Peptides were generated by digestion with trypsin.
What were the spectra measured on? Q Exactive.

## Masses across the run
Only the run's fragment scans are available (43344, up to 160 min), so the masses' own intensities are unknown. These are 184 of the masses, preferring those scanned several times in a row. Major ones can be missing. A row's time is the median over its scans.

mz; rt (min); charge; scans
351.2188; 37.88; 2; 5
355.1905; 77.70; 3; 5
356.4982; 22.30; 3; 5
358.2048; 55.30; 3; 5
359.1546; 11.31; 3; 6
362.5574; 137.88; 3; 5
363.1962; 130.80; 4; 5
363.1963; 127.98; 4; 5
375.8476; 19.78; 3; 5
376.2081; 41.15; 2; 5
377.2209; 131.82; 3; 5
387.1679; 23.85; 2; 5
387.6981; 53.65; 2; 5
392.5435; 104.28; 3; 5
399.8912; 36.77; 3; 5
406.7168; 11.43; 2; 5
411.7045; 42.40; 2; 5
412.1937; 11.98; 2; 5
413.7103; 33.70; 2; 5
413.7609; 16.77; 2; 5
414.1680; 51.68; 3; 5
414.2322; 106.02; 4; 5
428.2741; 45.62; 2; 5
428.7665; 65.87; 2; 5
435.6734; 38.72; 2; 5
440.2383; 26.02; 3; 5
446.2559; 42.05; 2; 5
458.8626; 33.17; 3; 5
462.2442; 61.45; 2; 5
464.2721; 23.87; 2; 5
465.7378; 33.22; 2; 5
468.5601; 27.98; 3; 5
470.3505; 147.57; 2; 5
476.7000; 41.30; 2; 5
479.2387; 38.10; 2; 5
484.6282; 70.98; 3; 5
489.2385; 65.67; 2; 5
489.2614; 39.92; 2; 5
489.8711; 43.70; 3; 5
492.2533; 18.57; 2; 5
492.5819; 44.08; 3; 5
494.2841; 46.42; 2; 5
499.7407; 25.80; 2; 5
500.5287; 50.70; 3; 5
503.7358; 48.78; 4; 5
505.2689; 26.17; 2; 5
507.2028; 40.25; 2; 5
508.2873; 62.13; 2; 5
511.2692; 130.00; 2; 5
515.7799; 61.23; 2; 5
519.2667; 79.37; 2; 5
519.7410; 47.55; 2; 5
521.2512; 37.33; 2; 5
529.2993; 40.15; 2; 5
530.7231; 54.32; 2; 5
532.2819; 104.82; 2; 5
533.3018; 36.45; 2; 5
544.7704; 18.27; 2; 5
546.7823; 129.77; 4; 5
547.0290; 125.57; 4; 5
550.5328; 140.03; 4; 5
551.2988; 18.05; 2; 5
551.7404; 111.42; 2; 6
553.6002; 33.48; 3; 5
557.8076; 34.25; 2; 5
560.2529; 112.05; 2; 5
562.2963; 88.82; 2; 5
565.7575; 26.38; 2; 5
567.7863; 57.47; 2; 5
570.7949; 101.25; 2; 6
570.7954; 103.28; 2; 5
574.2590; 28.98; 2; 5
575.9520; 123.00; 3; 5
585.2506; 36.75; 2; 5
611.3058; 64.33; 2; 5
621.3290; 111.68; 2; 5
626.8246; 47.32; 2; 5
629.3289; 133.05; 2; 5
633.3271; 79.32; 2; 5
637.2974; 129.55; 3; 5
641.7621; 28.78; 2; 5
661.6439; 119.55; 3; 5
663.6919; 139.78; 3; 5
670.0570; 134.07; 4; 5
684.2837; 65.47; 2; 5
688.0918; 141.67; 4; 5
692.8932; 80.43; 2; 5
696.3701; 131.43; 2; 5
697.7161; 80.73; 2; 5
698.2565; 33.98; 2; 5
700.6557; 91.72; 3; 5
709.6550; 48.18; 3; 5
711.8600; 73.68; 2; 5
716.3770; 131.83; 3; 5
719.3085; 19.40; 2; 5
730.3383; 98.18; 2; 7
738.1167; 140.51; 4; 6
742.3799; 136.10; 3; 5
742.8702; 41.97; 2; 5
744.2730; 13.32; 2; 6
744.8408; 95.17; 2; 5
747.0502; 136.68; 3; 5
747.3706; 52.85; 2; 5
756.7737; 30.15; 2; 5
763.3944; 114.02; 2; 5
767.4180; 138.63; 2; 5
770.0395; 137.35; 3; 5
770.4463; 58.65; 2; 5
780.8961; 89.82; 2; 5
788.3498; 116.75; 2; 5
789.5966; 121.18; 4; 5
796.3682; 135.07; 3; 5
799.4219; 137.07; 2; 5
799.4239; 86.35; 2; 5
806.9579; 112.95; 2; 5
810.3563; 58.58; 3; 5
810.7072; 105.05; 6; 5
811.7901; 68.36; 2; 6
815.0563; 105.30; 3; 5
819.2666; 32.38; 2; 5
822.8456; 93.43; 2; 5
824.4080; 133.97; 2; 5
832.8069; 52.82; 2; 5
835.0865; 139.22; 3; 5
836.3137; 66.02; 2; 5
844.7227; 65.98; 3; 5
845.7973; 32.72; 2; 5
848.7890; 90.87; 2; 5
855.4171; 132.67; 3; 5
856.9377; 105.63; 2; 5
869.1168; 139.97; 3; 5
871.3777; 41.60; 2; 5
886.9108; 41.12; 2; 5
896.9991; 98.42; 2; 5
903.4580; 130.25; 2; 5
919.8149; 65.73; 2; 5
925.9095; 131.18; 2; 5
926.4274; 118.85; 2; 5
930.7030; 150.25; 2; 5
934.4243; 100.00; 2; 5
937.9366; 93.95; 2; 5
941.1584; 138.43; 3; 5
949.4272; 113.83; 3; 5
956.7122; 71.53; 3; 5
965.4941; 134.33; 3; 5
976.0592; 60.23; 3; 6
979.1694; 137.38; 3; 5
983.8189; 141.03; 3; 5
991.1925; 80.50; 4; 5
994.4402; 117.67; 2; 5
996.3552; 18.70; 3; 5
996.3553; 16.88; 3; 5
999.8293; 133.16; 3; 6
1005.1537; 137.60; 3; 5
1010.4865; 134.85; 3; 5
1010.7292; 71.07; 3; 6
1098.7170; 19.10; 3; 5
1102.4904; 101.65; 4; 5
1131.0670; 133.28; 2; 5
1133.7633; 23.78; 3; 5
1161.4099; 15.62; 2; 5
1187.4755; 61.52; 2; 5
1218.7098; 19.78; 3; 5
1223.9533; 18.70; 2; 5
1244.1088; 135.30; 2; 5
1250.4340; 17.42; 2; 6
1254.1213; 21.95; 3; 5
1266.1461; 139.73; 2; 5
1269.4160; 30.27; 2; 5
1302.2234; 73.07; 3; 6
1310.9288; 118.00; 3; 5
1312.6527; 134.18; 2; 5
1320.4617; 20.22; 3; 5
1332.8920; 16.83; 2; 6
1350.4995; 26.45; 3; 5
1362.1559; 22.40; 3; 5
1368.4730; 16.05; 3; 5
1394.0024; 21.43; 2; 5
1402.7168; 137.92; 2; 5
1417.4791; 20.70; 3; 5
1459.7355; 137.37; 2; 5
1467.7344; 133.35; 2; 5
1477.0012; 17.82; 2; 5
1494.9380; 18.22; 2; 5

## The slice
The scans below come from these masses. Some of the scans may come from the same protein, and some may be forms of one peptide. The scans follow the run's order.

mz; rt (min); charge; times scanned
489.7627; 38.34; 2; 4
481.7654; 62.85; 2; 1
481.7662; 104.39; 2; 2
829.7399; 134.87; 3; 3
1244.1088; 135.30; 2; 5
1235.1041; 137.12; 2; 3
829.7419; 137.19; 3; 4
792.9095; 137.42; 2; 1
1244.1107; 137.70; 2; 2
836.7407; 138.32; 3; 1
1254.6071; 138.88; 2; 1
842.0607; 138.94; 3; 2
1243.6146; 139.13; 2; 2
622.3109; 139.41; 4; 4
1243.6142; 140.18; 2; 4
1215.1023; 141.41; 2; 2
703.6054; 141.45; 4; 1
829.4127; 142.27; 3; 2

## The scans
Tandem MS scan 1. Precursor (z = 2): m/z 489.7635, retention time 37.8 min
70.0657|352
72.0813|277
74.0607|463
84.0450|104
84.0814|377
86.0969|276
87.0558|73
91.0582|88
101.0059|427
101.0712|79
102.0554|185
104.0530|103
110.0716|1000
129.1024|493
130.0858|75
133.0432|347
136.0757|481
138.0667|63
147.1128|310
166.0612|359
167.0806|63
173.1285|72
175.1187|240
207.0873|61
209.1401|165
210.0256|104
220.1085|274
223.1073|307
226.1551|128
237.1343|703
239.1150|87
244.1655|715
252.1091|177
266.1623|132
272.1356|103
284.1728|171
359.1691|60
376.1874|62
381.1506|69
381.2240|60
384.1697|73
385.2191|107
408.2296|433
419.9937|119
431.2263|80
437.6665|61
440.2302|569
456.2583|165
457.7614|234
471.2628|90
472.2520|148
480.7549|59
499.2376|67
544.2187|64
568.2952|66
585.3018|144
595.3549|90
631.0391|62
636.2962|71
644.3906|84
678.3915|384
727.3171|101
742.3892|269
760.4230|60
Annotation:
147.1128,y1 +K
244.1655,y2 +P
381.2240,y3 +H
595.3549,y5 +LT
742.3892,y6 +M[+15.9949]
440.2302,y7++ +H
237.1343,b2 +VH
384.1697,b3 +M[+15.9949]
129.1024,y1-H2O
130.0858,y1-NH3
226.1551,y2-H2O
678.3915,y6-CH4SO
408.2296,y7-CH4SO++
431.2263,y7-H2O++
209.1401,a2
457.7614,parent-CH4SO++
480.7549,parent-H2O++
70.0657,immonium P
72.0813,immonium V
74.0607,immonium T
84.0814,immonium K-NH3
86.0969,immonium L/I
104.0530,immonium M
110.0716,immonium H
Putative IDs:
1. VHM[+15.9949]LTHPK, probability 99%

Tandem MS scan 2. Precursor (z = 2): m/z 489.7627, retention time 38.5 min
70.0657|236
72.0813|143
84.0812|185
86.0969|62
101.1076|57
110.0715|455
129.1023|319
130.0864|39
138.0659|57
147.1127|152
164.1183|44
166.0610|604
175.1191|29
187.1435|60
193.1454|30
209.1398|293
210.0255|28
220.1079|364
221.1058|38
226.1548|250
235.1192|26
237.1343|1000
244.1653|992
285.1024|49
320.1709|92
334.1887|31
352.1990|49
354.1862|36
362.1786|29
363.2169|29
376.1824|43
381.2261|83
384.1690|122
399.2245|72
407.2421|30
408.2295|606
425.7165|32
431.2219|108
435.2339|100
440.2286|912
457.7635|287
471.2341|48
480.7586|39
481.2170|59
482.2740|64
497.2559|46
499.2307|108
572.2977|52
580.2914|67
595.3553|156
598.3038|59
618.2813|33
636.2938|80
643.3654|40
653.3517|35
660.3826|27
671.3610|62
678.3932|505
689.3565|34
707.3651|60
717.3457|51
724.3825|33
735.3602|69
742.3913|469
The same precursor as scan 1. Shared peaks include scan 1's b2, b3, y1, y2, y3, y5, y6 and y7++.
Annotation:
147.1127,y1 +K
244.1653,y2 +P
381.2261,y3 +H
482.2740,y4 +T
595.3553,y5 +L
742.3913,y6 +M[+15.9949]
440.2286,y7++ +H
237.1343,b2 +VH
384.1690,b3 +M[+15.9949]
497.2559,b4 +L
598.3038,b5 +T
735.3602,b6 +H
129.1023,y1-H2O
130.0864,y1-NH3
226.1548,y2-H2O
678.3932,y6-CH4SO
724.3825,y6-H2O
408.2295,y7-CH4SO++
431.2219,y7-H2O++
320.1709,b3-CH4SO
580.2914,b5-H2O
671.3610,b6-CH4SO
717.3457,b6-H2O
209.1398,a2
707.3651,a6
457.7635,parent-CH4SO++
480.7586,parent-H2O++
235.1192,internal HP
285.1024,internal HM[+15.9949]
334.1887,internal LTH-H2O
352.1990,internal LTH
499.2307,internal HM[+15.9949]LT
70.0657,immonium P
72.0813,immonium V
84.0812,immonium K-NH3
86.0969,immonium L/I
101.1076,immonium K
110.0715,immonium H
Putative IDs:
1. VHM[+15.9949]LTHPK, probability 99%

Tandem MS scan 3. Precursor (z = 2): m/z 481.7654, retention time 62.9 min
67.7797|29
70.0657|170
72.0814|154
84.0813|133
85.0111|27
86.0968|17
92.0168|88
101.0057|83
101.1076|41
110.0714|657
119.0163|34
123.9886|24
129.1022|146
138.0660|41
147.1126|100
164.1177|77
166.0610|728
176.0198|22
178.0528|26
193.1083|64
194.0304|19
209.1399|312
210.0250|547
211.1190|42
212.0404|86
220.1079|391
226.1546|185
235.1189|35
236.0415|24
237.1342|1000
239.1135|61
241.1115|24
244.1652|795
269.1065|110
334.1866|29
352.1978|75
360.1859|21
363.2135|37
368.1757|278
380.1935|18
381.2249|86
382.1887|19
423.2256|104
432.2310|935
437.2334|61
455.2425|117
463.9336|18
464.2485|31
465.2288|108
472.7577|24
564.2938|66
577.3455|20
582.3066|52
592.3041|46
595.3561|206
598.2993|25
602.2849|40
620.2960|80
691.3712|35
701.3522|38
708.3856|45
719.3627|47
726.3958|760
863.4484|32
Against scan 2, the neutral mass is about 15.99 Da lighter. Shared peaks include scan 2's b2, y1, y2, y3 and y5. Shifted by that mass, divided by the ion's charge: scan 2's b3 to 368.1757, b5 to 582.3066, b6 to 719.3627, y6 to 726.3958, y7++ to 432.2310.
Annotation:
147.1126,y1 +K
244.1652,y2 +P
381.2249,y3 +H
595.3561,y5 +LT
726.3958,y6 +M
863.4484,y7 +H
432.2310,y7++
237.1342,b2 +VH
368.1757,b3 +M
582.3066,b5 +LT
719.3627,b6 +H
360.1859,b6++
129.1022,y1-H2O
226.1546,y2-H2O
363.2135,y3-H2O
577.3455,y5-H2O
708.3856,y6-H2O
423.2256,y7-H2O++
564.2938,b5-H2O
701.3522,b6-H2O
209.1399,a2
691.3712,a6
472.7577,parent-H2O++
211.1190,internal TH-CO
235.1189,internal HP
239.1135,internal TH
241.1115,internal HM-CO
269.1065,internal HM
334.1866,internal LTH-H2O
352.1978,internal LTH
382.1887,internal HML
70.0657,immonium P
72.0814,immonium V
84.0813,immonium K-NH3
86.0968,immonium L/I
101.1076,immonium K
110.0714,immonium H
Putative IDs:
1. VHMLTHPK, probability 99%

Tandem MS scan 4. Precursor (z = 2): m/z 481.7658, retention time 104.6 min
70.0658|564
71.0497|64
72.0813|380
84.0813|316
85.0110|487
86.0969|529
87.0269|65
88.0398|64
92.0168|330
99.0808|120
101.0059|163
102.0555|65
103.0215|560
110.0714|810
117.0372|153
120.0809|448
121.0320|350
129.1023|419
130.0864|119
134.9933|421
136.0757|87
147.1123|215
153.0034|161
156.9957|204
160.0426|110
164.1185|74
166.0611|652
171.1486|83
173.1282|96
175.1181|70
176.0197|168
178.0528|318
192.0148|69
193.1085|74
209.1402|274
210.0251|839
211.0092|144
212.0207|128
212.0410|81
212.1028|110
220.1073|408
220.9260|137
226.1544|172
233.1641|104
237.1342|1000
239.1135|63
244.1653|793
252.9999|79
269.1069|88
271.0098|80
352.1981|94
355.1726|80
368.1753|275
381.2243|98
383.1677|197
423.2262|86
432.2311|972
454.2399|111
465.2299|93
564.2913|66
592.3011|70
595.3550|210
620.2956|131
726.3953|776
The same precursor as scan 3, but 42 min later. Recurring here: that scan's b2, b3, y1, y2, y3, y5, y6 and y7++.
Annotation:
147.1123,y1 +K
244.1653,y2 +P
381.2243,y3 +H
595.3550,y5 +LT
726.3953,y6 +M
432.2311,y7++ +H
237.1342,b2 +VH
368.1753,b3 +M
129.1023,y1-H2O
130.0864,y1-NH3
226.1544,y2-H2O
423.2262,y7-H2O++
564.2913,b5-H2O
209.1402,a2
239.1135,internal TH
269.1069,internal HM
352.1981,internal LTH
70.0658,immonium P
72.0813,immonium V
84.0813,immonium K-NH3
86.0969,immonium L/I
110.0714,immonium H
Putative IDs:
1. VHMLTHPK, probability 99%

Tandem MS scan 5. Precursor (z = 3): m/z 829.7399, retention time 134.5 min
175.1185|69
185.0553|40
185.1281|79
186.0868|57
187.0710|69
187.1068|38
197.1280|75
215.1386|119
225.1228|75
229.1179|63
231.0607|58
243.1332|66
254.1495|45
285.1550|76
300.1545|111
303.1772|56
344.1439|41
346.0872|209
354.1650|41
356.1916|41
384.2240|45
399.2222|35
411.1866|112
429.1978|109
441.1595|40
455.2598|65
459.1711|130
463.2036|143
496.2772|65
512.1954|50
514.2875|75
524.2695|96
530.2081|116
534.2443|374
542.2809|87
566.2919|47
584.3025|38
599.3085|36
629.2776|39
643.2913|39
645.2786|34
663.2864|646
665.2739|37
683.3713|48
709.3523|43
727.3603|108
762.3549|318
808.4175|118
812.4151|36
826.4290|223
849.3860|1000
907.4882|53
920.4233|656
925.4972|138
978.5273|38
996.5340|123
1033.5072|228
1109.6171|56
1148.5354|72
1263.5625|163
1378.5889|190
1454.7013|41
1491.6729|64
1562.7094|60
Annotation:
175.1185,y1 +R
303.1772,y2 +Q
463.2036,y3 +C[+57.0215]
534.2443,y4 +A
663.2864,y5 +E
762.3549,y6 +V
849.3860,y7 +S
920.4233,y8 +A
1033.5072,y9 +L
1148.5354,y10 +D
1263.5625,y11 +N[+0.9840]
1378.5889,y12 +D
1491.6729,y13 +L
1562.7094,y14 +A
243.1332,b2 +EI
429.1978,b4 +EG
542.2809,b5 +I
599.3085,b6 +G
727.3603,b7 +Q
826.4290,b8 +V
925.4972,b9 +V
996.5340,b10 +A
1109.6171,b11 +L
1454.7013,b14 +DN[+0.9840]D
645.2786,y5-H2O
225.1228,b2-H2O
354.1650,b3-H2O
411.1866,b4-H2O
524.2695,b5-H2O
709.3523,b7-H2O
808.4175,b8-H2O
907.4882,b9-H2O
978.5273,b10-H2O
215.1386,a2
514.2875,a5
185.1281,internal AL
186.0868,internal GQ
187.0710,internal EG
187.1068,internal SV
229.1179,internal LD
231.0607,internal DN[+0.9840]
285.1550,internal GQV
300.1545,internal IEG
344.1439,internal LDN[+0.9840]
346.0872,internal DN[+0.9840]D
356.1916,internal GIGQ
384.2240,internal GQVV
399.2222,internal VALD
459.1711,internal LDN[+0.9840]D
Putative IDs:
1. EIEGIGQVVALDN[+0.9840]DLASVEAC[+57.0215]QR, probability 99%

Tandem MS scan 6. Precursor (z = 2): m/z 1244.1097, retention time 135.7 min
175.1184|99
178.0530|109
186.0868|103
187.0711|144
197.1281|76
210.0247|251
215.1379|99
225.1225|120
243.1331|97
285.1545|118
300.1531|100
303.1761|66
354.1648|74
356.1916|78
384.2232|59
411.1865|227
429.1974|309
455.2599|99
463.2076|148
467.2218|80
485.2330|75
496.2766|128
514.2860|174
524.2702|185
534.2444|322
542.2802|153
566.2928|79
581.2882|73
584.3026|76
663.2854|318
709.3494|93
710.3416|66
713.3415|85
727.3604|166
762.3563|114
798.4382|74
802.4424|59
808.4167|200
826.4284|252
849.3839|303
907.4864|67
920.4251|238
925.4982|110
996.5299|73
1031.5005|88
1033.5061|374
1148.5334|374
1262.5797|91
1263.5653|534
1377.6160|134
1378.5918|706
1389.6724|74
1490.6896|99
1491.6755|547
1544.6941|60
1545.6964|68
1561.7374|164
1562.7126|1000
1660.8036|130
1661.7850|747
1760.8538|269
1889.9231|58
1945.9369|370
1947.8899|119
The same neutral mass as scan 5, in a different charge state. Shared peaks include that scan's y7, y8, y9, y10, y11, y12, y13 and y14.
Annotation:
175.1184,y1 +R
303.1761,y2 +Q
463.2076,y3 +C[+57.0215]
534.2444,y4 +A
663.2854,y5 +E
762.3563,y6 +V
849.3839,y7 +S
920.4251,y8 +A
1033.5061,y9 +L
1148.5334,y10 +D
1263.5653,y11 +N[+0.9840]
1378.5918,y12 +D
1491.6755,y13 +L
1562.7126,y14 +A
1661.7850,y15 +V
1760.8538,y16 +V
1945.9369,y18 +GQ
243.1331,b2 +EI
429.1974,b4 +EG
542.2802,b5 +I
727.3604,b7 +GQ
826.4284,b8 +V
925.4982,b9 +V
996.5299,b10 +A
1544.6941,y14-H2O
1545.6964,y14-NH3
225.1225,b2-H2O
354.1648,b3-H2O
411.1865,b4-H2O
524.2702,b5-H2O
581.2882,b6-H2O
709.3494,b7-H2O
710.3416,b7-NH3
808.4167,b8-H2O
907.4864,b9-H2O
215.1379,a2
514.2860,a5
798.4382,a8
186.0868,internal GQ
187.0711,internal EG
285.1545,internal GQV
300.1531,internal IEG
356.1916,internal GIGQ
384.2232,internal GQVV
Putative IDs:
1. EIEGIGQVVALDN[+0.9840]DLASVEAC[+57.0215]QR, probability 99%

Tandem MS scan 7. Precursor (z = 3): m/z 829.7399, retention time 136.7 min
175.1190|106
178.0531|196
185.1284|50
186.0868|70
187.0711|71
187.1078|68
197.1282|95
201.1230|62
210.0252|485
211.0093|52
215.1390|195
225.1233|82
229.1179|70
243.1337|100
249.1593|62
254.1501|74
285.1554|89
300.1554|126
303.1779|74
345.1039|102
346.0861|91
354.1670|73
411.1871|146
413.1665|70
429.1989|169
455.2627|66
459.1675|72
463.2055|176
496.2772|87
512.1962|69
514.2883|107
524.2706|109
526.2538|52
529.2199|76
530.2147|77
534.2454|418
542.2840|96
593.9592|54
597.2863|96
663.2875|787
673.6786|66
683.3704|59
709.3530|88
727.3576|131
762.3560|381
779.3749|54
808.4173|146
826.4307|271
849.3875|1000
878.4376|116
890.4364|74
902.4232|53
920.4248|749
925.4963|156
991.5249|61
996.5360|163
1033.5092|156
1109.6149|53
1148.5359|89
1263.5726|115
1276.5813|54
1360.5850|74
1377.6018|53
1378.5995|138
The same precursor as scan 5, but 2 min later. The peaks in common include that scan's y5, y6, y7, y8, y9, y10, y11 and y12.
Annotation:
175.1190,y1 +R
303.1779,y2 +Q
463.2055,y3 +C[+57.0215]
534.2454,y4 +A
663.2875,y5 +E
762.3560,y6 +V
849.3875,y7 +S
920.4248,y8 +A
1033.5092,y9 +L
1148.5359,y10 +D
1263.5726,y11 +N[+0.9840]
1378.5995,y12 +D
243.1337,b2 +EI
429.1989,b4 +EG
542.2840,b5 +I
727.3576,b7 +GQ
826.4307,b8 +V
925.4963,b9 +V
996.5360,b10 +A
1109.6149,b11 +L
902.4232,y8-H2O
1360.5850,y12-H2O
225.1233,b2-H2O
354.1670,b3-H2O
411.1871,b4-H2O
524.2706,b5-H2O
709.3530,b7-H2O
808.4173,b8-H2O
215.1390,a2
514.2883,a5
185.1284,internal AL
186.0868,internal GQ
187.0711,internal EG
187.1078,internal SV
201.1230,internal LD-CO
229.1179,internal LD
285.1554,internal GQV
300.1554,internal IEG
346.0861,internal DN[+0.9840]D
Putative IDs:
1. EIEGIGQVVALDN[+0.9840]DLASVEAC[+57.0215]QR, probability 98%

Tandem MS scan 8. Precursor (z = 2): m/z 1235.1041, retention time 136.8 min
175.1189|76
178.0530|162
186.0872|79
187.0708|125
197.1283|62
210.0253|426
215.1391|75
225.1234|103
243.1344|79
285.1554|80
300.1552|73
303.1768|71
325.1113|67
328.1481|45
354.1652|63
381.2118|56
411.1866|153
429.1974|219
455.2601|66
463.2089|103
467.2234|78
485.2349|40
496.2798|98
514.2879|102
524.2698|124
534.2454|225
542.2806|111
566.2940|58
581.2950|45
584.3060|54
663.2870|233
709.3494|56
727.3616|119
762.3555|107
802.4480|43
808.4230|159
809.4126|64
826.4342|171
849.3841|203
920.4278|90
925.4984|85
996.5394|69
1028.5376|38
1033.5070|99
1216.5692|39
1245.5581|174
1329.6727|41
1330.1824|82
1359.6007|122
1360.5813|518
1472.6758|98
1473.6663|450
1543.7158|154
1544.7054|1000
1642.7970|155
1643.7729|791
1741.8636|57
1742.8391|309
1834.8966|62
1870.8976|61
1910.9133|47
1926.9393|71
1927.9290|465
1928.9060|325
Against scan 5, this peptide measures about 18.00 Da lighter. Shared peaks include that scan's y2, y3, y4, y5, y6, y7, y8 and y9. Shifted by that mass: scan 5's y11 to 1245.5581, y12 to 1360.5813, y13 to 1473.6663, y14 to 1544.7054.
Annotation:
175.1189,y1 +R
303.1768,y2 +Q
463.2089,y3 +C[+57.0215]
534.2454,y4 +A
663.2870,y5 +E
762.3555,y6 +V
849.3841,y7 +S
920.4278,y8 +A
1033.5070,y9 +L
1245.5581,y11 +N[-17.0265]D
1360.5813,y12 +D
1473.6663,y13 +L
1544.7054,y14 +A
1643.7729,y15 +V
1742.8391,y16 +V
1870.8976,y17 +Q
1927.9290,y18 +G
243.1344,b2 +EI
429.1974,b4 +EG
542.2806,b5 +I
727.3616,b7 +GQ
826.4342,b8 +V
925.4984,b9 +V
996.5394,b10 +A
1910.9133,y18-NH3
225.1234,b2-H2O
354.1652,b3-H2O
411.1866,b4-H2O
524.2698,b5-H2O
581.2950,b6-H2O
709.3494,b7-H2O
808.4230,b8-H2O
809.4126,b8-NH3
215.1391,a2
514.2879,a5
186.0872,internal GQ
187.0708,internal EG
285.1554,internal GQV
300.1552,internal IEG
Putative IDs:
1. EIEGIGQVVALDN[-17.0265]DLASVEAC[+57.0215]QR, probability 75%
2. none of these, probability 25%

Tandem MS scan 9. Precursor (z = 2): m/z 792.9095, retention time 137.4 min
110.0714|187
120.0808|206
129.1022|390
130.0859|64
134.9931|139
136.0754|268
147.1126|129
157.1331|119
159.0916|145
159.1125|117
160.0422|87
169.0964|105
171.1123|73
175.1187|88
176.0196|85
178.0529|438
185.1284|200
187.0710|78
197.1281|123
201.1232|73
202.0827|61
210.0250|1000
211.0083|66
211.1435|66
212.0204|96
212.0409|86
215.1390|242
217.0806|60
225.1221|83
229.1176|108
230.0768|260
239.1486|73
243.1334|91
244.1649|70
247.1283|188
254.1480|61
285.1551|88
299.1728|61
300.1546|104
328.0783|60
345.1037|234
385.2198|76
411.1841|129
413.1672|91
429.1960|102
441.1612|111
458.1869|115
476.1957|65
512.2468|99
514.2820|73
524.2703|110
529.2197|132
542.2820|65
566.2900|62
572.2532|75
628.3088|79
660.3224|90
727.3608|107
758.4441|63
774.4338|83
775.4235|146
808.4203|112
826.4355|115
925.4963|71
Relative to scan 5, the neutral mass is about 902.39 Da lighter. The peaks in common include scan 5's b2, b4, b5, b7, b8 and b9. Moved by the same mass: scan 5's y12 to 476.1957 (y4 here), y14 to 660.3224 (y6 here).
Annotation:
247.1283,y2 +DL
476.1957,y4 +DN
660.3224,y6 +AL
243.1334,b2 +EI
429.1960,b4 +EG
542.2820,b5 +I
727.3608,b7 +GQ
826.4355,b8 +V
925.4963,b9 +V
229.1176,y2-H2O
458.1869,y4-H2O
572.2532,y5-NH3
225.1221,b2-H2O
411.1841,b4-H2O
524.2703,b5-H2O
808.4203,b8-H2O
215.1390,a2
514.2820,a5
285.1551,internal GQV
299.1728,internal IGQ
300.1546,internal IEG
345.1037,internal DND
Putative IDs:
1. EIEGIGQVVALDNDL, probability 99%

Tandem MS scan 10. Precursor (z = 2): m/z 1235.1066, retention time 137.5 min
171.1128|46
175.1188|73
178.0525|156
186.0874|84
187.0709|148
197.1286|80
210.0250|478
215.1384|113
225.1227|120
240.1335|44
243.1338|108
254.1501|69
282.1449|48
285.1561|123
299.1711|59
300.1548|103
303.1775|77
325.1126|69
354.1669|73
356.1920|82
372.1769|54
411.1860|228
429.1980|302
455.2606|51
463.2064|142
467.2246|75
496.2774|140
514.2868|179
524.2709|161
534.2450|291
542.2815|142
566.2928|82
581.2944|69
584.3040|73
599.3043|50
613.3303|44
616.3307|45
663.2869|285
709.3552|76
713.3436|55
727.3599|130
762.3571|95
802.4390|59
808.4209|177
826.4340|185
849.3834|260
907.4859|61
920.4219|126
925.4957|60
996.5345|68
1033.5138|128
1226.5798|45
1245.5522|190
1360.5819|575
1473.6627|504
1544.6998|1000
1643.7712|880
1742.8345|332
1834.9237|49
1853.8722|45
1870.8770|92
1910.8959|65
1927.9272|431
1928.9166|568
Annotation:
175.1188,y1 +R
303.1775,y2 +Q
463.2064,y3 +C[+57.0215]
534.2450,y4 +A
663.2869,y5 +E
762.3571,y6 +V
849.3834,y7 +S
920.4219,y8 +A
1033.5138,y9 +L
1245.5522,y11 +N[-17.0265]D
1360.5819,y12 +D
1473.6627,y13 +L
1544.6998,y14 +A
1643.7712,y15 +V
1742.8345,y16 +V
1870.8770,y17 +Q
1927.9272,y18 +G
243.1338,b2 +EI
372.1769,b3 +E
429.1980,b4 +G
542.2815,b5 +I
599.3043,b6 +G
727.3599,b7 +Q
826.4340,b8 +V
925.4957,b9 +V
996.5345,b10 +A
1853.8722,y17-NH3
1910.8959,y18-NH3
225.1227,b2-H2O
354.1669,b3-H2O
411.1860,b4-H2O
524.2709,b5-H2O
581.2944,b6-H2O
709.3552,b7-H2O
808.4209,b8-H2O
907.4859,b9-H2O
215.1384,a2
514.2868,a5
1226.5798,parent-NH3++
171.1128,internal GI
186.0874,internal GQ
187.0709,internal EG
282.1449,internal IEG-H2O
285.1561,internal GQV
299.1711,internal IGQ
300.1548,internal IEG
356.1920,internal GIGQ
1928.9166,y18 isotope
Putative IDs:
1. EIEGIGQVVALDN[-17.0265]DLASVEAC[+57.0215]QR, probability 40%
2. none of these, probability 60%

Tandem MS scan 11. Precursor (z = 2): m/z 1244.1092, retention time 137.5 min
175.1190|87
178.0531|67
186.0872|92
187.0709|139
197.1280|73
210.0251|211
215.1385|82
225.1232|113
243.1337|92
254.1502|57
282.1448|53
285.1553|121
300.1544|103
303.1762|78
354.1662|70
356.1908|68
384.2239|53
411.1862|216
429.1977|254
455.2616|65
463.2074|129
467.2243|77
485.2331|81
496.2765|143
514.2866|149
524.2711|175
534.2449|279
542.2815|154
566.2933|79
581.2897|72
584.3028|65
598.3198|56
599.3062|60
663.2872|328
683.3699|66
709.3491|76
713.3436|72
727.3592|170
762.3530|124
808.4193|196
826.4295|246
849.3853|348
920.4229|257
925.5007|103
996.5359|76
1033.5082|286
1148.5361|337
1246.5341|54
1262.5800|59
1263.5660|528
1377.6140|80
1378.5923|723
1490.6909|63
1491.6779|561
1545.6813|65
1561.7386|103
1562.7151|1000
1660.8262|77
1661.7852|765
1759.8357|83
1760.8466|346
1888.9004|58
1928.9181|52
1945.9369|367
The same precursor as scan 6, but 2 min later. The peaks in common include that scan's y10, y11, y12, y13, y14, y15, y16 and y18.
Annotation:
175.1190,y1 +R
303.1762,y2 +Q
463.2074,y3 +C[+57.0215]
534.2449,y4 +A
663.2872,y5 +E
762.3530,y6 +V
849.3853,y7 +S
920.4229,y8 +A
1033.5082,y9 +L
1148.5361,y10 +D
1263.5660,y11 +N[+0.9840]
1378.5923,y12 +D
1491.6779,y13 +L
1562.7151,y14 +A
1661.7852,y15 +V
1760.8466,y16 +V
1888.9004,y17 +Q
1945.9369,y18 +G
243.1337,b2 +EI
429.1977,b4 +EG
542.2815,b5 +I
599.3062,b6 +G
727.3592,b7 +Q
826.4295,b8 +V
925.5007,b9 +V
996.5359,b10 +A
1246.5341,y11-NH3
1545.6813,y14-NH3
1928.9181,y18-NH3
225.1232,b2-H2O
354.1662,b3-H2O
411.1862,b4-H2O
524.2711,b5-H2O
581.2897,b6-H2O
709.3491,b7-H2O
808.4193,b8-H2O
215.1385,a2
514.2866,a5
186.0872,internal GQ
187.0709,internal EG
282.1448,internal IEG-H2O
285.1553,internal GQV
300.1544,internal IEG
356.1908,internal GIGQ
384.2239,internal GQVV
Putative IDs:
1. EIEGIGQVVALDN[+0.9840]DLASVEAC[+57.0215]QR, probability 99%

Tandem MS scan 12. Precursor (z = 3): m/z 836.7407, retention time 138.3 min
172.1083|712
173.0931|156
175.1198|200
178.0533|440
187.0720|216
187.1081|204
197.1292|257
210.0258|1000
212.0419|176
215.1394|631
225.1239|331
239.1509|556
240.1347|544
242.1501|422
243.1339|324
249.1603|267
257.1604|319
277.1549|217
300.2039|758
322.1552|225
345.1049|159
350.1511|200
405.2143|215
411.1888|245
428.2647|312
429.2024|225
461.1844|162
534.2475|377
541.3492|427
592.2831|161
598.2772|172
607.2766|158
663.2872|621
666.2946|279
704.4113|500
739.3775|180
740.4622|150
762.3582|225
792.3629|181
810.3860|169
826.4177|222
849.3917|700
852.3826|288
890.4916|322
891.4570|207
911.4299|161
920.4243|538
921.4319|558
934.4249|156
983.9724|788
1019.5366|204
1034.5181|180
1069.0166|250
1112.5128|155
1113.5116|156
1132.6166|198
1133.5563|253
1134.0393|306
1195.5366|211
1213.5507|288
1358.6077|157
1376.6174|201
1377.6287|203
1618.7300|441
Against scan 6, this peptide measures about 21.00 Da heavier. The peaks in common include that scan's b4, b8, y1, y4, y5, y6, y7 and y8.
Annotation:
175.1198,y1 +R
534.2475,y4 +AC[+57.0215]Q
663.2872,y5 +E
762.3582,y6 +V
849.3917,y7 +S
920.4243,y8 +A
792.3629,y14++
983.9724,y18++
1069.0166,y20++ +GI
1133.5563,y21++ +E
243.1339,b2 +EI
429.2024,b4 +EG
826.4177,b8
225.1239,b2-H2O
411.1888,b4-H2O
215.1394,a2
921.4319,y8 isotope
Putative IDs:
1. EIEGIGQVVALDNDLASVEAC[+57.0215]QR, carrying a sodium ion in place of a proton (+21.982 Da) at an undetermined site, probability 90%

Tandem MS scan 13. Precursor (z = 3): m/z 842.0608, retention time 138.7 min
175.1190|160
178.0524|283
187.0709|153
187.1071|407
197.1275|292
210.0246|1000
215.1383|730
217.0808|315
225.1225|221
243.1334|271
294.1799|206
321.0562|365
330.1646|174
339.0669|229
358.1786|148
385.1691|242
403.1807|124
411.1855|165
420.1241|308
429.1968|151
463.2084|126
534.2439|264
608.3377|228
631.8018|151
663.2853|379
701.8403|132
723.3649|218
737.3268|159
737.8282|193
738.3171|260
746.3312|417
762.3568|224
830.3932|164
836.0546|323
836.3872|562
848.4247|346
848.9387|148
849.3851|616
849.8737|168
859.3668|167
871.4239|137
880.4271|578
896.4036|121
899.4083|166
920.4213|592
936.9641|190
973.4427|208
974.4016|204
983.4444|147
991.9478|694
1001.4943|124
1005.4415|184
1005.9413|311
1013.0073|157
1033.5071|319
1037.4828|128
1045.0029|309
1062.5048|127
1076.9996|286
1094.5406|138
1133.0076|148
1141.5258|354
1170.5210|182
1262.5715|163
Against scan 12, this peptide measures about 15.96 Da heavier. The peaks in common include scan 12's b2, b4, y1, y4, y5, y6, y7 and y8. Moved by the same mass, divided by the ion's charge: that scan's y18++ to 991.9478, y20++ to 1076.9996, y21++ to 1141.5258.
Annotation:
175.1190,y1 +R
463.2084,y3 +C[+57.0215]Q
534.2439,y4 +A
663.2853,y5 +E
762.3568,y6 +V
849.3851,y7 +S
920.4213,y8 +A
1033.5071,y9 +L
849.8737,y15++
899.4083,y16++ +V
991.9478,y18++ +GQ
1076.9996,y20++ +GI
1141.5258,y21++ +E
243.1334,b2 +EI
429.1968,b4 +EG
1133.0076,y21-NH3++
225.1225,b2-H2O
411.1855,b4-H2O
215.1383,a2
836.0546,parent-H2O+++
836.3872,parent-NH3+++
187.0709,internal EG
187.1071,internal SV
Putative IDs:
1. EIEGIGQVVALDNDLASVEAC[+57.0215]QR + a calcium ion in place of two protons (+37.947 Da) (site open), probability 90%

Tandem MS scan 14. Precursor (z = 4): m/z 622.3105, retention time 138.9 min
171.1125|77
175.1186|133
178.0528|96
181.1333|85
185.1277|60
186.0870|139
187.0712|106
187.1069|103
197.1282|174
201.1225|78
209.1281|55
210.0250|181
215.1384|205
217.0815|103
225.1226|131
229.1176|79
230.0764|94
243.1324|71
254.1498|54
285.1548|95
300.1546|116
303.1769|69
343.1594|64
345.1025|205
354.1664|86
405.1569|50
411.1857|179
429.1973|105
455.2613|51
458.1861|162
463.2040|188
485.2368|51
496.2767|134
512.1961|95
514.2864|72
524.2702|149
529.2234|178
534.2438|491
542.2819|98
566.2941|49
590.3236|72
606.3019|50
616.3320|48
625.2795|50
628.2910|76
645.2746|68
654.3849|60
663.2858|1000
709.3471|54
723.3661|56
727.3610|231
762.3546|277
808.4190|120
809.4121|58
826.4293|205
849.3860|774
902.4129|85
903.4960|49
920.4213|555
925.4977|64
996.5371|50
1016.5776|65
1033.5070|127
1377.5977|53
Relative to scan 5, the neutral mass is about 0.98 Da lighter. The peaks in common include that scan's y2, y3, y4, y5, y6, y7, y8 and y9. Shifted by that mass: that scan's y12 to 1377.5977.
Annotation:
175.1186,y1 +R
303.1769,y2 +Q
463.2040,y3 +C[+57.0215]
534.2438,y4 +A
663.2858,y5 +E
762.3546,y6 +V
849.3860,y7 +S
920.4213,y8 +A
1033.5070,y9 +L
1377.5977,y12 +DND
243.1324,b2 +EI
429.1973,b4 +EG
542.2819,b5 +I
727.3610,b7 +GQ
826.4293,b8 +V
925.4977,b9 +V
996.5371,b10 +A
645.2746,y5-H2O
902.4129,y8-H2O
225.1226,b2-H2O
354.1664,b3-H2O
411.1857,b4-H2O
524.2702,b5-H2O
709.3471,b7-H2O
808.4190,b8-H2O
215.1384,a2
514.2864,a5
171.1125,internal GI
185.1277,internal AL
186.0870,internal GQ
187.0712,internal EG
187.1069,internal SV
201.1225,internal LD-CO
229.1176,internal LD
230.0764,internal DN
285.1548,internal GQV
300.1546,internal IEG
343.1594,internal LDN
345.1025,internal DND
458.1861,internal LDND
Putative IDs:
1. EIEGIGQVVALDNDLASVEAC[+57.0215]QR, probability 99%

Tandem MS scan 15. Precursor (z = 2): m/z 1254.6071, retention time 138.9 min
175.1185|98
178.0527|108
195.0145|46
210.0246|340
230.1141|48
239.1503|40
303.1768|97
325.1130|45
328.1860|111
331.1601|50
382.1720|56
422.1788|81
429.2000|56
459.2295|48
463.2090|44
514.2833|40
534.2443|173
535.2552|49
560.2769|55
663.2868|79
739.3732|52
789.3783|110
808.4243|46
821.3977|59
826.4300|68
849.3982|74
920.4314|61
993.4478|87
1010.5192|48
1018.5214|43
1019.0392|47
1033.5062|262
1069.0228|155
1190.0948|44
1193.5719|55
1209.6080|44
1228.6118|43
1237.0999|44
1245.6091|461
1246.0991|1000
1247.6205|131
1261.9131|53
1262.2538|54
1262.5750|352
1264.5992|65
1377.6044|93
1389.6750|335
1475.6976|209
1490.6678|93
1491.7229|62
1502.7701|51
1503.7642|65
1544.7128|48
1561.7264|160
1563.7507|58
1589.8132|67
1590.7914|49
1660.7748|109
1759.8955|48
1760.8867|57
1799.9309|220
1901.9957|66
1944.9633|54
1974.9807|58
Annotation: none made
Putative IDs: unidentified

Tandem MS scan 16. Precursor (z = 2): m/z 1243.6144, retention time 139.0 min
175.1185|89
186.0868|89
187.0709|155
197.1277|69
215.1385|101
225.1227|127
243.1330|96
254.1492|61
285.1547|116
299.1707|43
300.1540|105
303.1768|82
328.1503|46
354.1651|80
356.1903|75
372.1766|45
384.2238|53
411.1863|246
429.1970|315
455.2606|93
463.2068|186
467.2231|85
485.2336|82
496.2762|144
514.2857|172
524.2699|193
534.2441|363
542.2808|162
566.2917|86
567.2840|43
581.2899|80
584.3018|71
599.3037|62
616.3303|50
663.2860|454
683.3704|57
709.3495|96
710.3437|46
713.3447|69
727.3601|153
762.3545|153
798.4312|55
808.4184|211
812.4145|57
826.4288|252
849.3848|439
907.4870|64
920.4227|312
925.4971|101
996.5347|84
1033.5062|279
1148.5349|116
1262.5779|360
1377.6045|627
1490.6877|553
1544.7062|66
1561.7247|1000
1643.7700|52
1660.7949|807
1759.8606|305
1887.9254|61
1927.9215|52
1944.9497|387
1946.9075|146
Same neutral mass as scan 14, in a different charge state and at about the same time. The peaks in common include scan 14's y3, y4, y5, y6, y7, y8, y9 and y12.
Annotation:
175.1185,y1 +R
303.1768,y2 +Q
463.2068,y3 +C[+57.0215]
534.2441,y4 +A
663.2860,y5 +E
762.3545,y6 +V
849.3848,y7 +S
920.4227,y8 +A
1033.5062,y9 +L
1148.5349,y10 +D
1262.5779,y11 +N
1377.6045,y12 +D
1490.6877,y13 +L
1561.7247,y14 +A
1660.7949,y15 +V
1759.8606,y16 +V
1887.9254,y17 +Q
1944.9497,y18 +G
243.1330,b2 +EI
372.1766,b3 +E
429.1970,b4 +G
542.2808,b5 +I
599.3037,b6 +G
727.3601,b7 +Q
826.4288,b8 +V
925.4971,b9 +V
996.5347,b10 +A
1544.7062,y14-NH3
1643.7700,y15-NH3
1927.9215,y18-NH3
225.1227,b2-H2O
354.1651,b3-H2O
411.1863,b4-H2O
524.2699,b5-H2O
581.2899,b6-H2O
709.3495,b7-H2O
808.4184,b8-H2O
907.4870,b9-H2O
215.1385,a2
514.2857,a5
798.4312,a8
186.0868,internal GQ
187.0709,internal EG
285.1547,internal GQV
299.1707,internal IGQ
300.1540,internal IEG
356.1903,internal GIGQ
384.2238,internal GQVV
Putative IDs:
1. EIEGIGQVVALDNDLASVEAC[+57.0215]QR, probability 99%

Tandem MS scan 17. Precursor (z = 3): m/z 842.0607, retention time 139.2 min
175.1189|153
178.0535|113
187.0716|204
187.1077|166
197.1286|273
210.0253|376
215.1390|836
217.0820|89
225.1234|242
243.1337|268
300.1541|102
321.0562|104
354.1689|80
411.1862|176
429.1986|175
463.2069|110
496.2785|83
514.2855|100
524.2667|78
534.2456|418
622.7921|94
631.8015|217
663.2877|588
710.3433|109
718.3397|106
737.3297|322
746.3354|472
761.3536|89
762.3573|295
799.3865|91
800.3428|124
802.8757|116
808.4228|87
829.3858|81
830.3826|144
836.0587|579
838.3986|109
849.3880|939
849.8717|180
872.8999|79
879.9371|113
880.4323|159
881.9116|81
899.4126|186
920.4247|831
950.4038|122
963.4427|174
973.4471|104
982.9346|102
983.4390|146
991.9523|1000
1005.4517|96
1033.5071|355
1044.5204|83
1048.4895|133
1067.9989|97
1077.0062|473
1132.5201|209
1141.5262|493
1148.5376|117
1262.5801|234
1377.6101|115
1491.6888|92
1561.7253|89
The same precursor as scan 13 and at about the same time. Recurring here: scan 13's y7, y8, y9, y15++, y16++, y18++, y20++ and y21++.
Annotation:
175.1189,y1 +R
463.2069,y3 +C[+57.0215]Q
534.2456,y4 +A
663.2877,y5 +E
762.3573,y6 +V
849.3880,y7 +S
920.4247,y8 +A
1033.5071,y9 +L
1148.5376,y10 +D
631.8015,y11++ +N
800.3428,y14++ +ALD[+37.9469]
849.8717,y15++ +V
899.4126,y16++ +V
963.4427,y17++ +Q
991.9523,y18++ +G
1048.4895,y19++ +I
1077.0062,y20++ +G
718.3397,y20+++
1141.5262,y21++ +E
761.3536,y21+++
243.1337,b2 +EI
429.1986,b4 +EG
1262.5801,b12
622.7921,y11-H2O++
982.9346,y18-H2O++
983.4390,y18-NH3++
1067.9989,y20-H2O++
1132.5201,y21-H2O++
225.1234,b2-H2O
354.1689,b3-H2O
411.1862,b4-H2O
524.2667,b5-H2O
710.3433,b7-NH3
808.4228,b8-H2O
215.1390,a2
836.0587,parent-H2O+++
187.0716,internal EG
187.1077,internal SV
300.1541,internal IEG
Putative IDs:
1. EIEGIGQVVALDNDLASVEAC[+57.0215]QR and a calcium ion in place of two protons (+37.947 Da), position not fixed by the fragments, probability 90%

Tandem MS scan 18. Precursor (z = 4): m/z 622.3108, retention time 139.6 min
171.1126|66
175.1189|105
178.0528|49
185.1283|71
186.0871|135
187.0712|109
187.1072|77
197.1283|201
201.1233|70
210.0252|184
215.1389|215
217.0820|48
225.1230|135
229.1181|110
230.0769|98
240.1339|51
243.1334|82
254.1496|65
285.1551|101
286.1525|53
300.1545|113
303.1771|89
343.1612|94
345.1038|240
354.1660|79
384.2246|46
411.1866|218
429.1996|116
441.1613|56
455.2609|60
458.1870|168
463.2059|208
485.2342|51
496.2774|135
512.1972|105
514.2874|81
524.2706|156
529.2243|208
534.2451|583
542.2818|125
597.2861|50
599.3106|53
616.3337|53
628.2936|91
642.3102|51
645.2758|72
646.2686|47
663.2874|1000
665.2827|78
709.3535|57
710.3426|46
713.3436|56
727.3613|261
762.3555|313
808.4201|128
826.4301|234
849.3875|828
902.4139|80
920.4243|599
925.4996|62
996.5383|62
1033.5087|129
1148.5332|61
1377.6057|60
Same neutral mass as scan 16, at another charge. The peaks in common include scan 16's y4, y5, y6, y7, y8, y9, y10 and y12.
Annotation:
175.1189,y1 +R
303.1771,y2 +Q
463.2059,y3 +C[+57.0215]
534.2451,y4 +A
663.2874,y5 +E
762.3555,y6 +V
849.3875,y7 +S
920.4243,y8 +A
1033.5087,y9 +L
1148.5332,y10 +D
1377.6057,y12 +DN
243.1334,b2 +EI
429.1996,b4 +EG
542.2818,b5 +I
727.3613,b7 +GQ
826.4301,b8 +V
925.4996,b9 +V
996.5383,b10 +A
286.1525,y2-NH3
645.2758,y5-H2O
902.4139,y8-H2O
225.1230,b2-H2O
354.1660,b3-H2O
411.1866,b4-H2O
524.2706,b5-H2O
709.3535,b7-H2O
808.4201,b8-H2O
215.1389,a2
514.2874,a5
171.1126,internal GI
185.1283,internal AL
186.0871,internal GQ
187.0712,internal EG
187.1072,internal SV
201.1233,internal LD-CO
229.1181,internal LD
230.0769,internal DN
285.1551,internal GQV
300.1545,internal IEG
343.1612,internal LDN
345.1038,internal DND
384.2246,internal GQVV
458.1870,internal LDND
Putative IDs:
1. EIEGIGQVVALDNDLASVEAC[+57.0215]QR, probability 99%

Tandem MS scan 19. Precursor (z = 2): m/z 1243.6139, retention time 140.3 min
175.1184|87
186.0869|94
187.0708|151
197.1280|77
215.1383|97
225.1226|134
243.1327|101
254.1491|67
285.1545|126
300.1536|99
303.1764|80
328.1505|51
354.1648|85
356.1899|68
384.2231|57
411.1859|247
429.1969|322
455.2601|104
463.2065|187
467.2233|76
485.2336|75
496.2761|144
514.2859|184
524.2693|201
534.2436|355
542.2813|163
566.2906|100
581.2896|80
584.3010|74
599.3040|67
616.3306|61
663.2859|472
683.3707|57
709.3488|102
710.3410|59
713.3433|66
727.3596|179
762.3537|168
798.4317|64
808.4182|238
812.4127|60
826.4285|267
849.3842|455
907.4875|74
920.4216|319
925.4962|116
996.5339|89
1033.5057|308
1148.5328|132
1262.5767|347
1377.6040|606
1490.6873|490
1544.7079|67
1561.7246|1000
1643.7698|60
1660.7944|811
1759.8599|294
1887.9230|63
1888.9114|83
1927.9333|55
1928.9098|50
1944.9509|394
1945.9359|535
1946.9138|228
The same neutral mass as scan 14, at another charge. Recurring here: that scan's y3, y4, y5, y6, y7, y8, y9 and y12.
Annotation:
175.1184,y1 +R
303.1764,y2 +Q
463.2065,y3 +C[+57.0215]
534.2436,y4 +A
663.2859,y5 +E
762.3537,y6 +V
849.3842,y7 +S
920.4216,y8 +A
1033.5057,y9 +L
1148.5328,y10 +D
1262.5767,y11 +N
1377.6040,y12 +D
1490.6873,y13 +L
1561.7246,y14 +A
1660.7944,y15 +V
1759.8599,y16 +V
1887.9230,y17 +Q
1944.9509,y18 +G
243.1327,b2 +EI
429.1969,b4 +EG
542.2813,b5 +I
599.3040,b6 +G
727.3596,b7 +Q
826.4285,b8 +V
925.4962,b9 +V
996.5339,b10 +A
1544.7079,y14-NH3
1643.7698,y15-NH3
225.1226,b2-H2O
354.1648,b3-H2O
411.1859,b4-H2O
524.2693,b5-H2O
581.2896,b6-H2O
709.3488,b7-H2O
808.4182,b8-H2O
907.4875,b9-H2O
215.1383,a2
514.2859,a5
798.4317,a8
186.0869,internal GQ
187.0708,internal EG
285.1545,internal GQV
300.1536,internal IEG
356.1899,internal GIGQ
384.2231,internal GQVV
1888.9114,y17 isotope
Putative IDs:
1. EIEGIGQVVALDNDLASVEAC[+57.0215]QR, probability 99%

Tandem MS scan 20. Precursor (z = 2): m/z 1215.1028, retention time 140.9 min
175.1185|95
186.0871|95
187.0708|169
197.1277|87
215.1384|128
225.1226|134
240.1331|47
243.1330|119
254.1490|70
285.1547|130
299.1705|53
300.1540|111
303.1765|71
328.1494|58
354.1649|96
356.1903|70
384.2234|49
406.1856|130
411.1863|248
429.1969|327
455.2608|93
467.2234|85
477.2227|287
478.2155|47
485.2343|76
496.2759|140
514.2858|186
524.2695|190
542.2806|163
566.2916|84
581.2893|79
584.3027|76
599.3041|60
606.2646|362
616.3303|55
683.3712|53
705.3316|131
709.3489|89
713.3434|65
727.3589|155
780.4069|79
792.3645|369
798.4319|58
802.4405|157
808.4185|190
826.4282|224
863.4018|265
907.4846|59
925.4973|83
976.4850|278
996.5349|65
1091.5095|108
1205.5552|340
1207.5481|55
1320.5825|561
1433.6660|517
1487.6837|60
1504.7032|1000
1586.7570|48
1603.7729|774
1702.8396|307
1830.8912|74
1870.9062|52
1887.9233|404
Against scan 14, the neutral mass is about 57.02 Da lighter. Shared peaks include that scan's b4, b5, b7, b8, b9, b10, y1 and y2. Moved by the same mass: scan 14's y3 to 406.1856, y4 to 477.2227, y5 to 606.2646, y6 to 705.3316, y7 to 792.3645.
Annotation:
175.1185,y1 +R
303.1765,y2 +Q
406.1856,y3 +C
477.2227,y4 +A
606.2646,y5 +E
705.3316,y6 +V
792.3645,y7 +S
863.4018,y8 +A
976.4850,y9 +L
1091.5095,y10 +D
1205.5552,y11 +N
1320.5825,y12 +D
1433.6660,y13 +L
1504.7032,y14 +A
1603.7729,y15 +V
1702.8396,y16 +V
1830.8912,y17 +Q
1887.9233,y18 +G
243.1330,b2 +EI
429.1969,b4 +EG
542.2806,b5 +I
599.3041,b6 +G
727.3589,b7 +Q
826.4282,b8 +V
925.4973,b9 +V
996.5349,b10 +A
1487.6837,y14-NH3
1586.7570,y15-NH3
1870.9062,y18-NH3
225.1226,b2-H2O
354.1649,b3-H2O
411.1863,b4-H2O
524.2695,b5-H2O
581.2893,b6-H2O
709.3489,b7-H2O
808.4185,b8-H2O
907.4846,b9-H2O
215.1384,a2
514.2858,a5
798.4319,a8
186.0871,internal GQ
187.0708,internal EG
285.1547,internal GQV
299.1705,internal IGQ
300.1540,internal IEG
356.1903,internal GIGQ
384.2234,internal GQVV
Putative IDs:
1. EIEGIGQVVALDNDLASVEACQR, probability 99%

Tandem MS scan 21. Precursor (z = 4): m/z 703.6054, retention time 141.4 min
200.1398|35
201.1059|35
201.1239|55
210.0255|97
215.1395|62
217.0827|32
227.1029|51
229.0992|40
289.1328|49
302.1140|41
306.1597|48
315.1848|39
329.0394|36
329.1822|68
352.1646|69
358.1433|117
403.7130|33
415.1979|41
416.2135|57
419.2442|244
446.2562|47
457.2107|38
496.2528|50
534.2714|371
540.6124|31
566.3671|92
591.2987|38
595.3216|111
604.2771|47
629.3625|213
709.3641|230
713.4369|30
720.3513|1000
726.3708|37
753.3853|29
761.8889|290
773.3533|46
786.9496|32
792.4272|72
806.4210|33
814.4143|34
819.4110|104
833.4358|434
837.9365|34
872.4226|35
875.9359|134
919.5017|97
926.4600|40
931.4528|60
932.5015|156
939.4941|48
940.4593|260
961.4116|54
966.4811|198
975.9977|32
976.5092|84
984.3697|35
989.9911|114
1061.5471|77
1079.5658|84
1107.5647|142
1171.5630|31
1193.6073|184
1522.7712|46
Annotation:
306.1597,y2 +MR
419.2442,y3 +I
534.2714,y4 +D
720.3513,y5 +W
833.4358,y6 +I
932.5015,y7 +V
1061.5471,y8 +E
201.1239,b2 +IS
496.2528,b5 +GTH
595.3216,b6 +V
709.3641,b7 +N
806.4210,b8 +P
403.7130,b8++
919.5017,b9 +L
1107.5647,b11 +GM
726.3708,b14++ +KTD
1522.7712,b15 +A
761.8889,b15++
540.6124,b16+++ +P
875.9359,b17++ +M
940.4593,b18++ +E
989.9911,b19++ +V
289.1328,y2-NH3
352.1646,y5-NH3++
931.4528,b18-H2O++
1079.5658,a11
201.1059,internal PM-CO
217.0827,internal TD
229.0992,internal PM
302.1140,internal WD
358.1433,internal PME
415.1979,internal IWD
416.2135,internal KTDA
457.2107,internal PMEV
Putative IDs:
1. ISGTHVNPLGMKTDAPMEVIWDIMR, probability 99%

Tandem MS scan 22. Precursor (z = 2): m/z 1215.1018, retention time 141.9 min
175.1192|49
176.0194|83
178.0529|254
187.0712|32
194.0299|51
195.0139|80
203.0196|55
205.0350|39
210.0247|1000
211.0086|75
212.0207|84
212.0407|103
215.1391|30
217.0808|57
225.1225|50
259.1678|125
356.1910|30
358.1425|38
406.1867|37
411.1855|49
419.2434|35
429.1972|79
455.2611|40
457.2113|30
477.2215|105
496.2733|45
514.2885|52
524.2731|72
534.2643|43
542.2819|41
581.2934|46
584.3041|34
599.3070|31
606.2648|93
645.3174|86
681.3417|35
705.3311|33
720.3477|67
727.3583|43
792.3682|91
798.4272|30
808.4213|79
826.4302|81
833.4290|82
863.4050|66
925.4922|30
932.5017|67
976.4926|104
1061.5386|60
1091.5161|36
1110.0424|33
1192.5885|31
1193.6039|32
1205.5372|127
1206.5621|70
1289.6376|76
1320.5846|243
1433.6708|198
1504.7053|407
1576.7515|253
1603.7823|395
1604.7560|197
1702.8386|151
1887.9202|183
Same precursor as scan 20. The peaks in common include that scan's y9, y10, y12, y13, y14, y15, y16 and y18.
Annotation:
175.1192,y1 +R
406.1867,y3 +CQ
477.2215,y4 +A
606.2648,y5 +E
705.3311,y6 +V
792.3682,y7 +S
863.4050,y8 +A
976.4926,y9 +L
1091.5161,y10 +D
1320.5846,y12 +DN
1433.6708,y13 +L
1504.7053,y14 +A
1603.7823,y15 +V
1702.8386,y16 +V
1887.9202,y18 +GQ
429.1972,b4
542.2819,b5 +I
599.3070,b6 +G
727.3583,b7 +Q
826.4302,b8 +V
925.4922,b9 +V
225.1225,b2-H2O
411.1855,b4-H2O
524.2731,b5-H2O
581.2934,b6-H2O
808.4213,b8-H2O
215.1391,a2
514.2885,a5
187.0712,internal EG
356.1910,internal GIGQ
Putative IDs:
1. EIEGIGQVVALDNDLASVEACQR, probability 99%

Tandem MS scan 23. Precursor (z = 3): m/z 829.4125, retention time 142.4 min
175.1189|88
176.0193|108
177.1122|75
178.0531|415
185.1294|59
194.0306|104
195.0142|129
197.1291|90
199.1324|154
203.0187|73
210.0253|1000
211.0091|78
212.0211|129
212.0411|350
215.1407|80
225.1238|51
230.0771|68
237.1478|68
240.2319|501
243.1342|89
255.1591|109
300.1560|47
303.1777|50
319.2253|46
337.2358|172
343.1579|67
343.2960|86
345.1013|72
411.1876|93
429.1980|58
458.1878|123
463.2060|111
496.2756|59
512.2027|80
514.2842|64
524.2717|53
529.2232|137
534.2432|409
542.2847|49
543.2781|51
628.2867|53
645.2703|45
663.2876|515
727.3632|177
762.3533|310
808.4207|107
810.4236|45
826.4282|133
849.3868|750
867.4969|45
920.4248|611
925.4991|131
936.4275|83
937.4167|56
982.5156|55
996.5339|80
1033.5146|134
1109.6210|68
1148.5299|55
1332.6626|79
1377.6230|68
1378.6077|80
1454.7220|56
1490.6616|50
The same neutral mass as scan 16, in a different charge state, but 3 min later. The peaks in common include that scan's y3, y4, y5, y6, y7, y8, y9 and y10.
Annotation:
175.1189,y1 +R
303.1777,y2 +Q
463.2060,y3 +C[+57.0215]
534.2432,y4 +A
663.2876,y5 +E
762.3533,y6 +V
849.3868,y7 +S
920.4248,y8 +A
1033.5146,y9 +L
1148.5299,y10 +D
243.1342,b2 +EI
429.1980,b4 +EG
542.2847,b5 +I
727.3632,b7 +GQ
826.4282,b8 +V
925.4991,b9 +V
996.5339,b10 +A
1109.6210,b11 +L
645.2703,y5-H2O
225.1238,b2-H2O
411.1876,b4-H2O
524.2717,b5-H2O
808.4207,b8-H2O
215.1407,a2
514.2842,a5
185.1294,internal AL
230.0771,internal DN
300.1560,internal IEG
345.1013,internal DND
458.1878,internal LDND
Putative IDs:
1. EIEGIGQVVALDNDLASVEAC[+57.0215]QR, probability 99%

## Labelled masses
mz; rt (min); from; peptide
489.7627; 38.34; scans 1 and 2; VHM[+15.9949]LTHPK
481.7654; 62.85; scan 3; VHMLTHPK
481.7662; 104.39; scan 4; VHMLTHPK
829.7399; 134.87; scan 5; EIEGIGQVVALDN[+0.9840]DLASVEAC[+57.0215]QR
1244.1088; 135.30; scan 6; EIEGIGQVVALDN[+0.9840]DLASVEAC[+57.0215]QR
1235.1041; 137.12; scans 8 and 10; EIEGIGQVVALDN[-17.0265]DLASVEAC[+57.0215]QR (uncertain)
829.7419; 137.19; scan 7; EIEGIGQVVALDN[+0.9840]DLASVEAC[+57.0215]QR
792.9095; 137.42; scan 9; EIEGIGQVVALDNDL
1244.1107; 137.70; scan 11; EIEGIGQVVALDN[+0.9840]DLASVEAC[+57.0215]QR
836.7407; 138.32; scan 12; EIEGIGQVVALDNDLASVEAC[+57.0215]QR with a sodium ion in place of a proton (+21.982 Da); the site is not settled
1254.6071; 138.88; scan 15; unknown
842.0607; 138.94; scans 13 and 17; EIEGIGQVVALDNDLASVEAC[+57.0215]QR with a calcium ion in place of two protons (+37.947 Da) (unlocalised)
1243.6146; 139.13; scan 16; EIEGIGQVVALDNDLASVEAC[+57.0215]QR
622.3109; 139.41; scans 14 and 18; EIEGIGQVVALDNDLASVEAC[+57.0215]QR
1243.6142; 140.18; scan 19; EIEGIGQVVALDNDLASVEAC[+57.0215]QR
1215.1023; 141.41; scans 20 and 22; EIEGIGQVVALDNDLASVEACQR
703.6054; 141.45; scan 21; ISGTHVNPLGMKTDAPMEVIWDIMR
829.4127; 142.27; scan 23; EIEGIGQVVALDNDLASVEAC[+57.0215]QR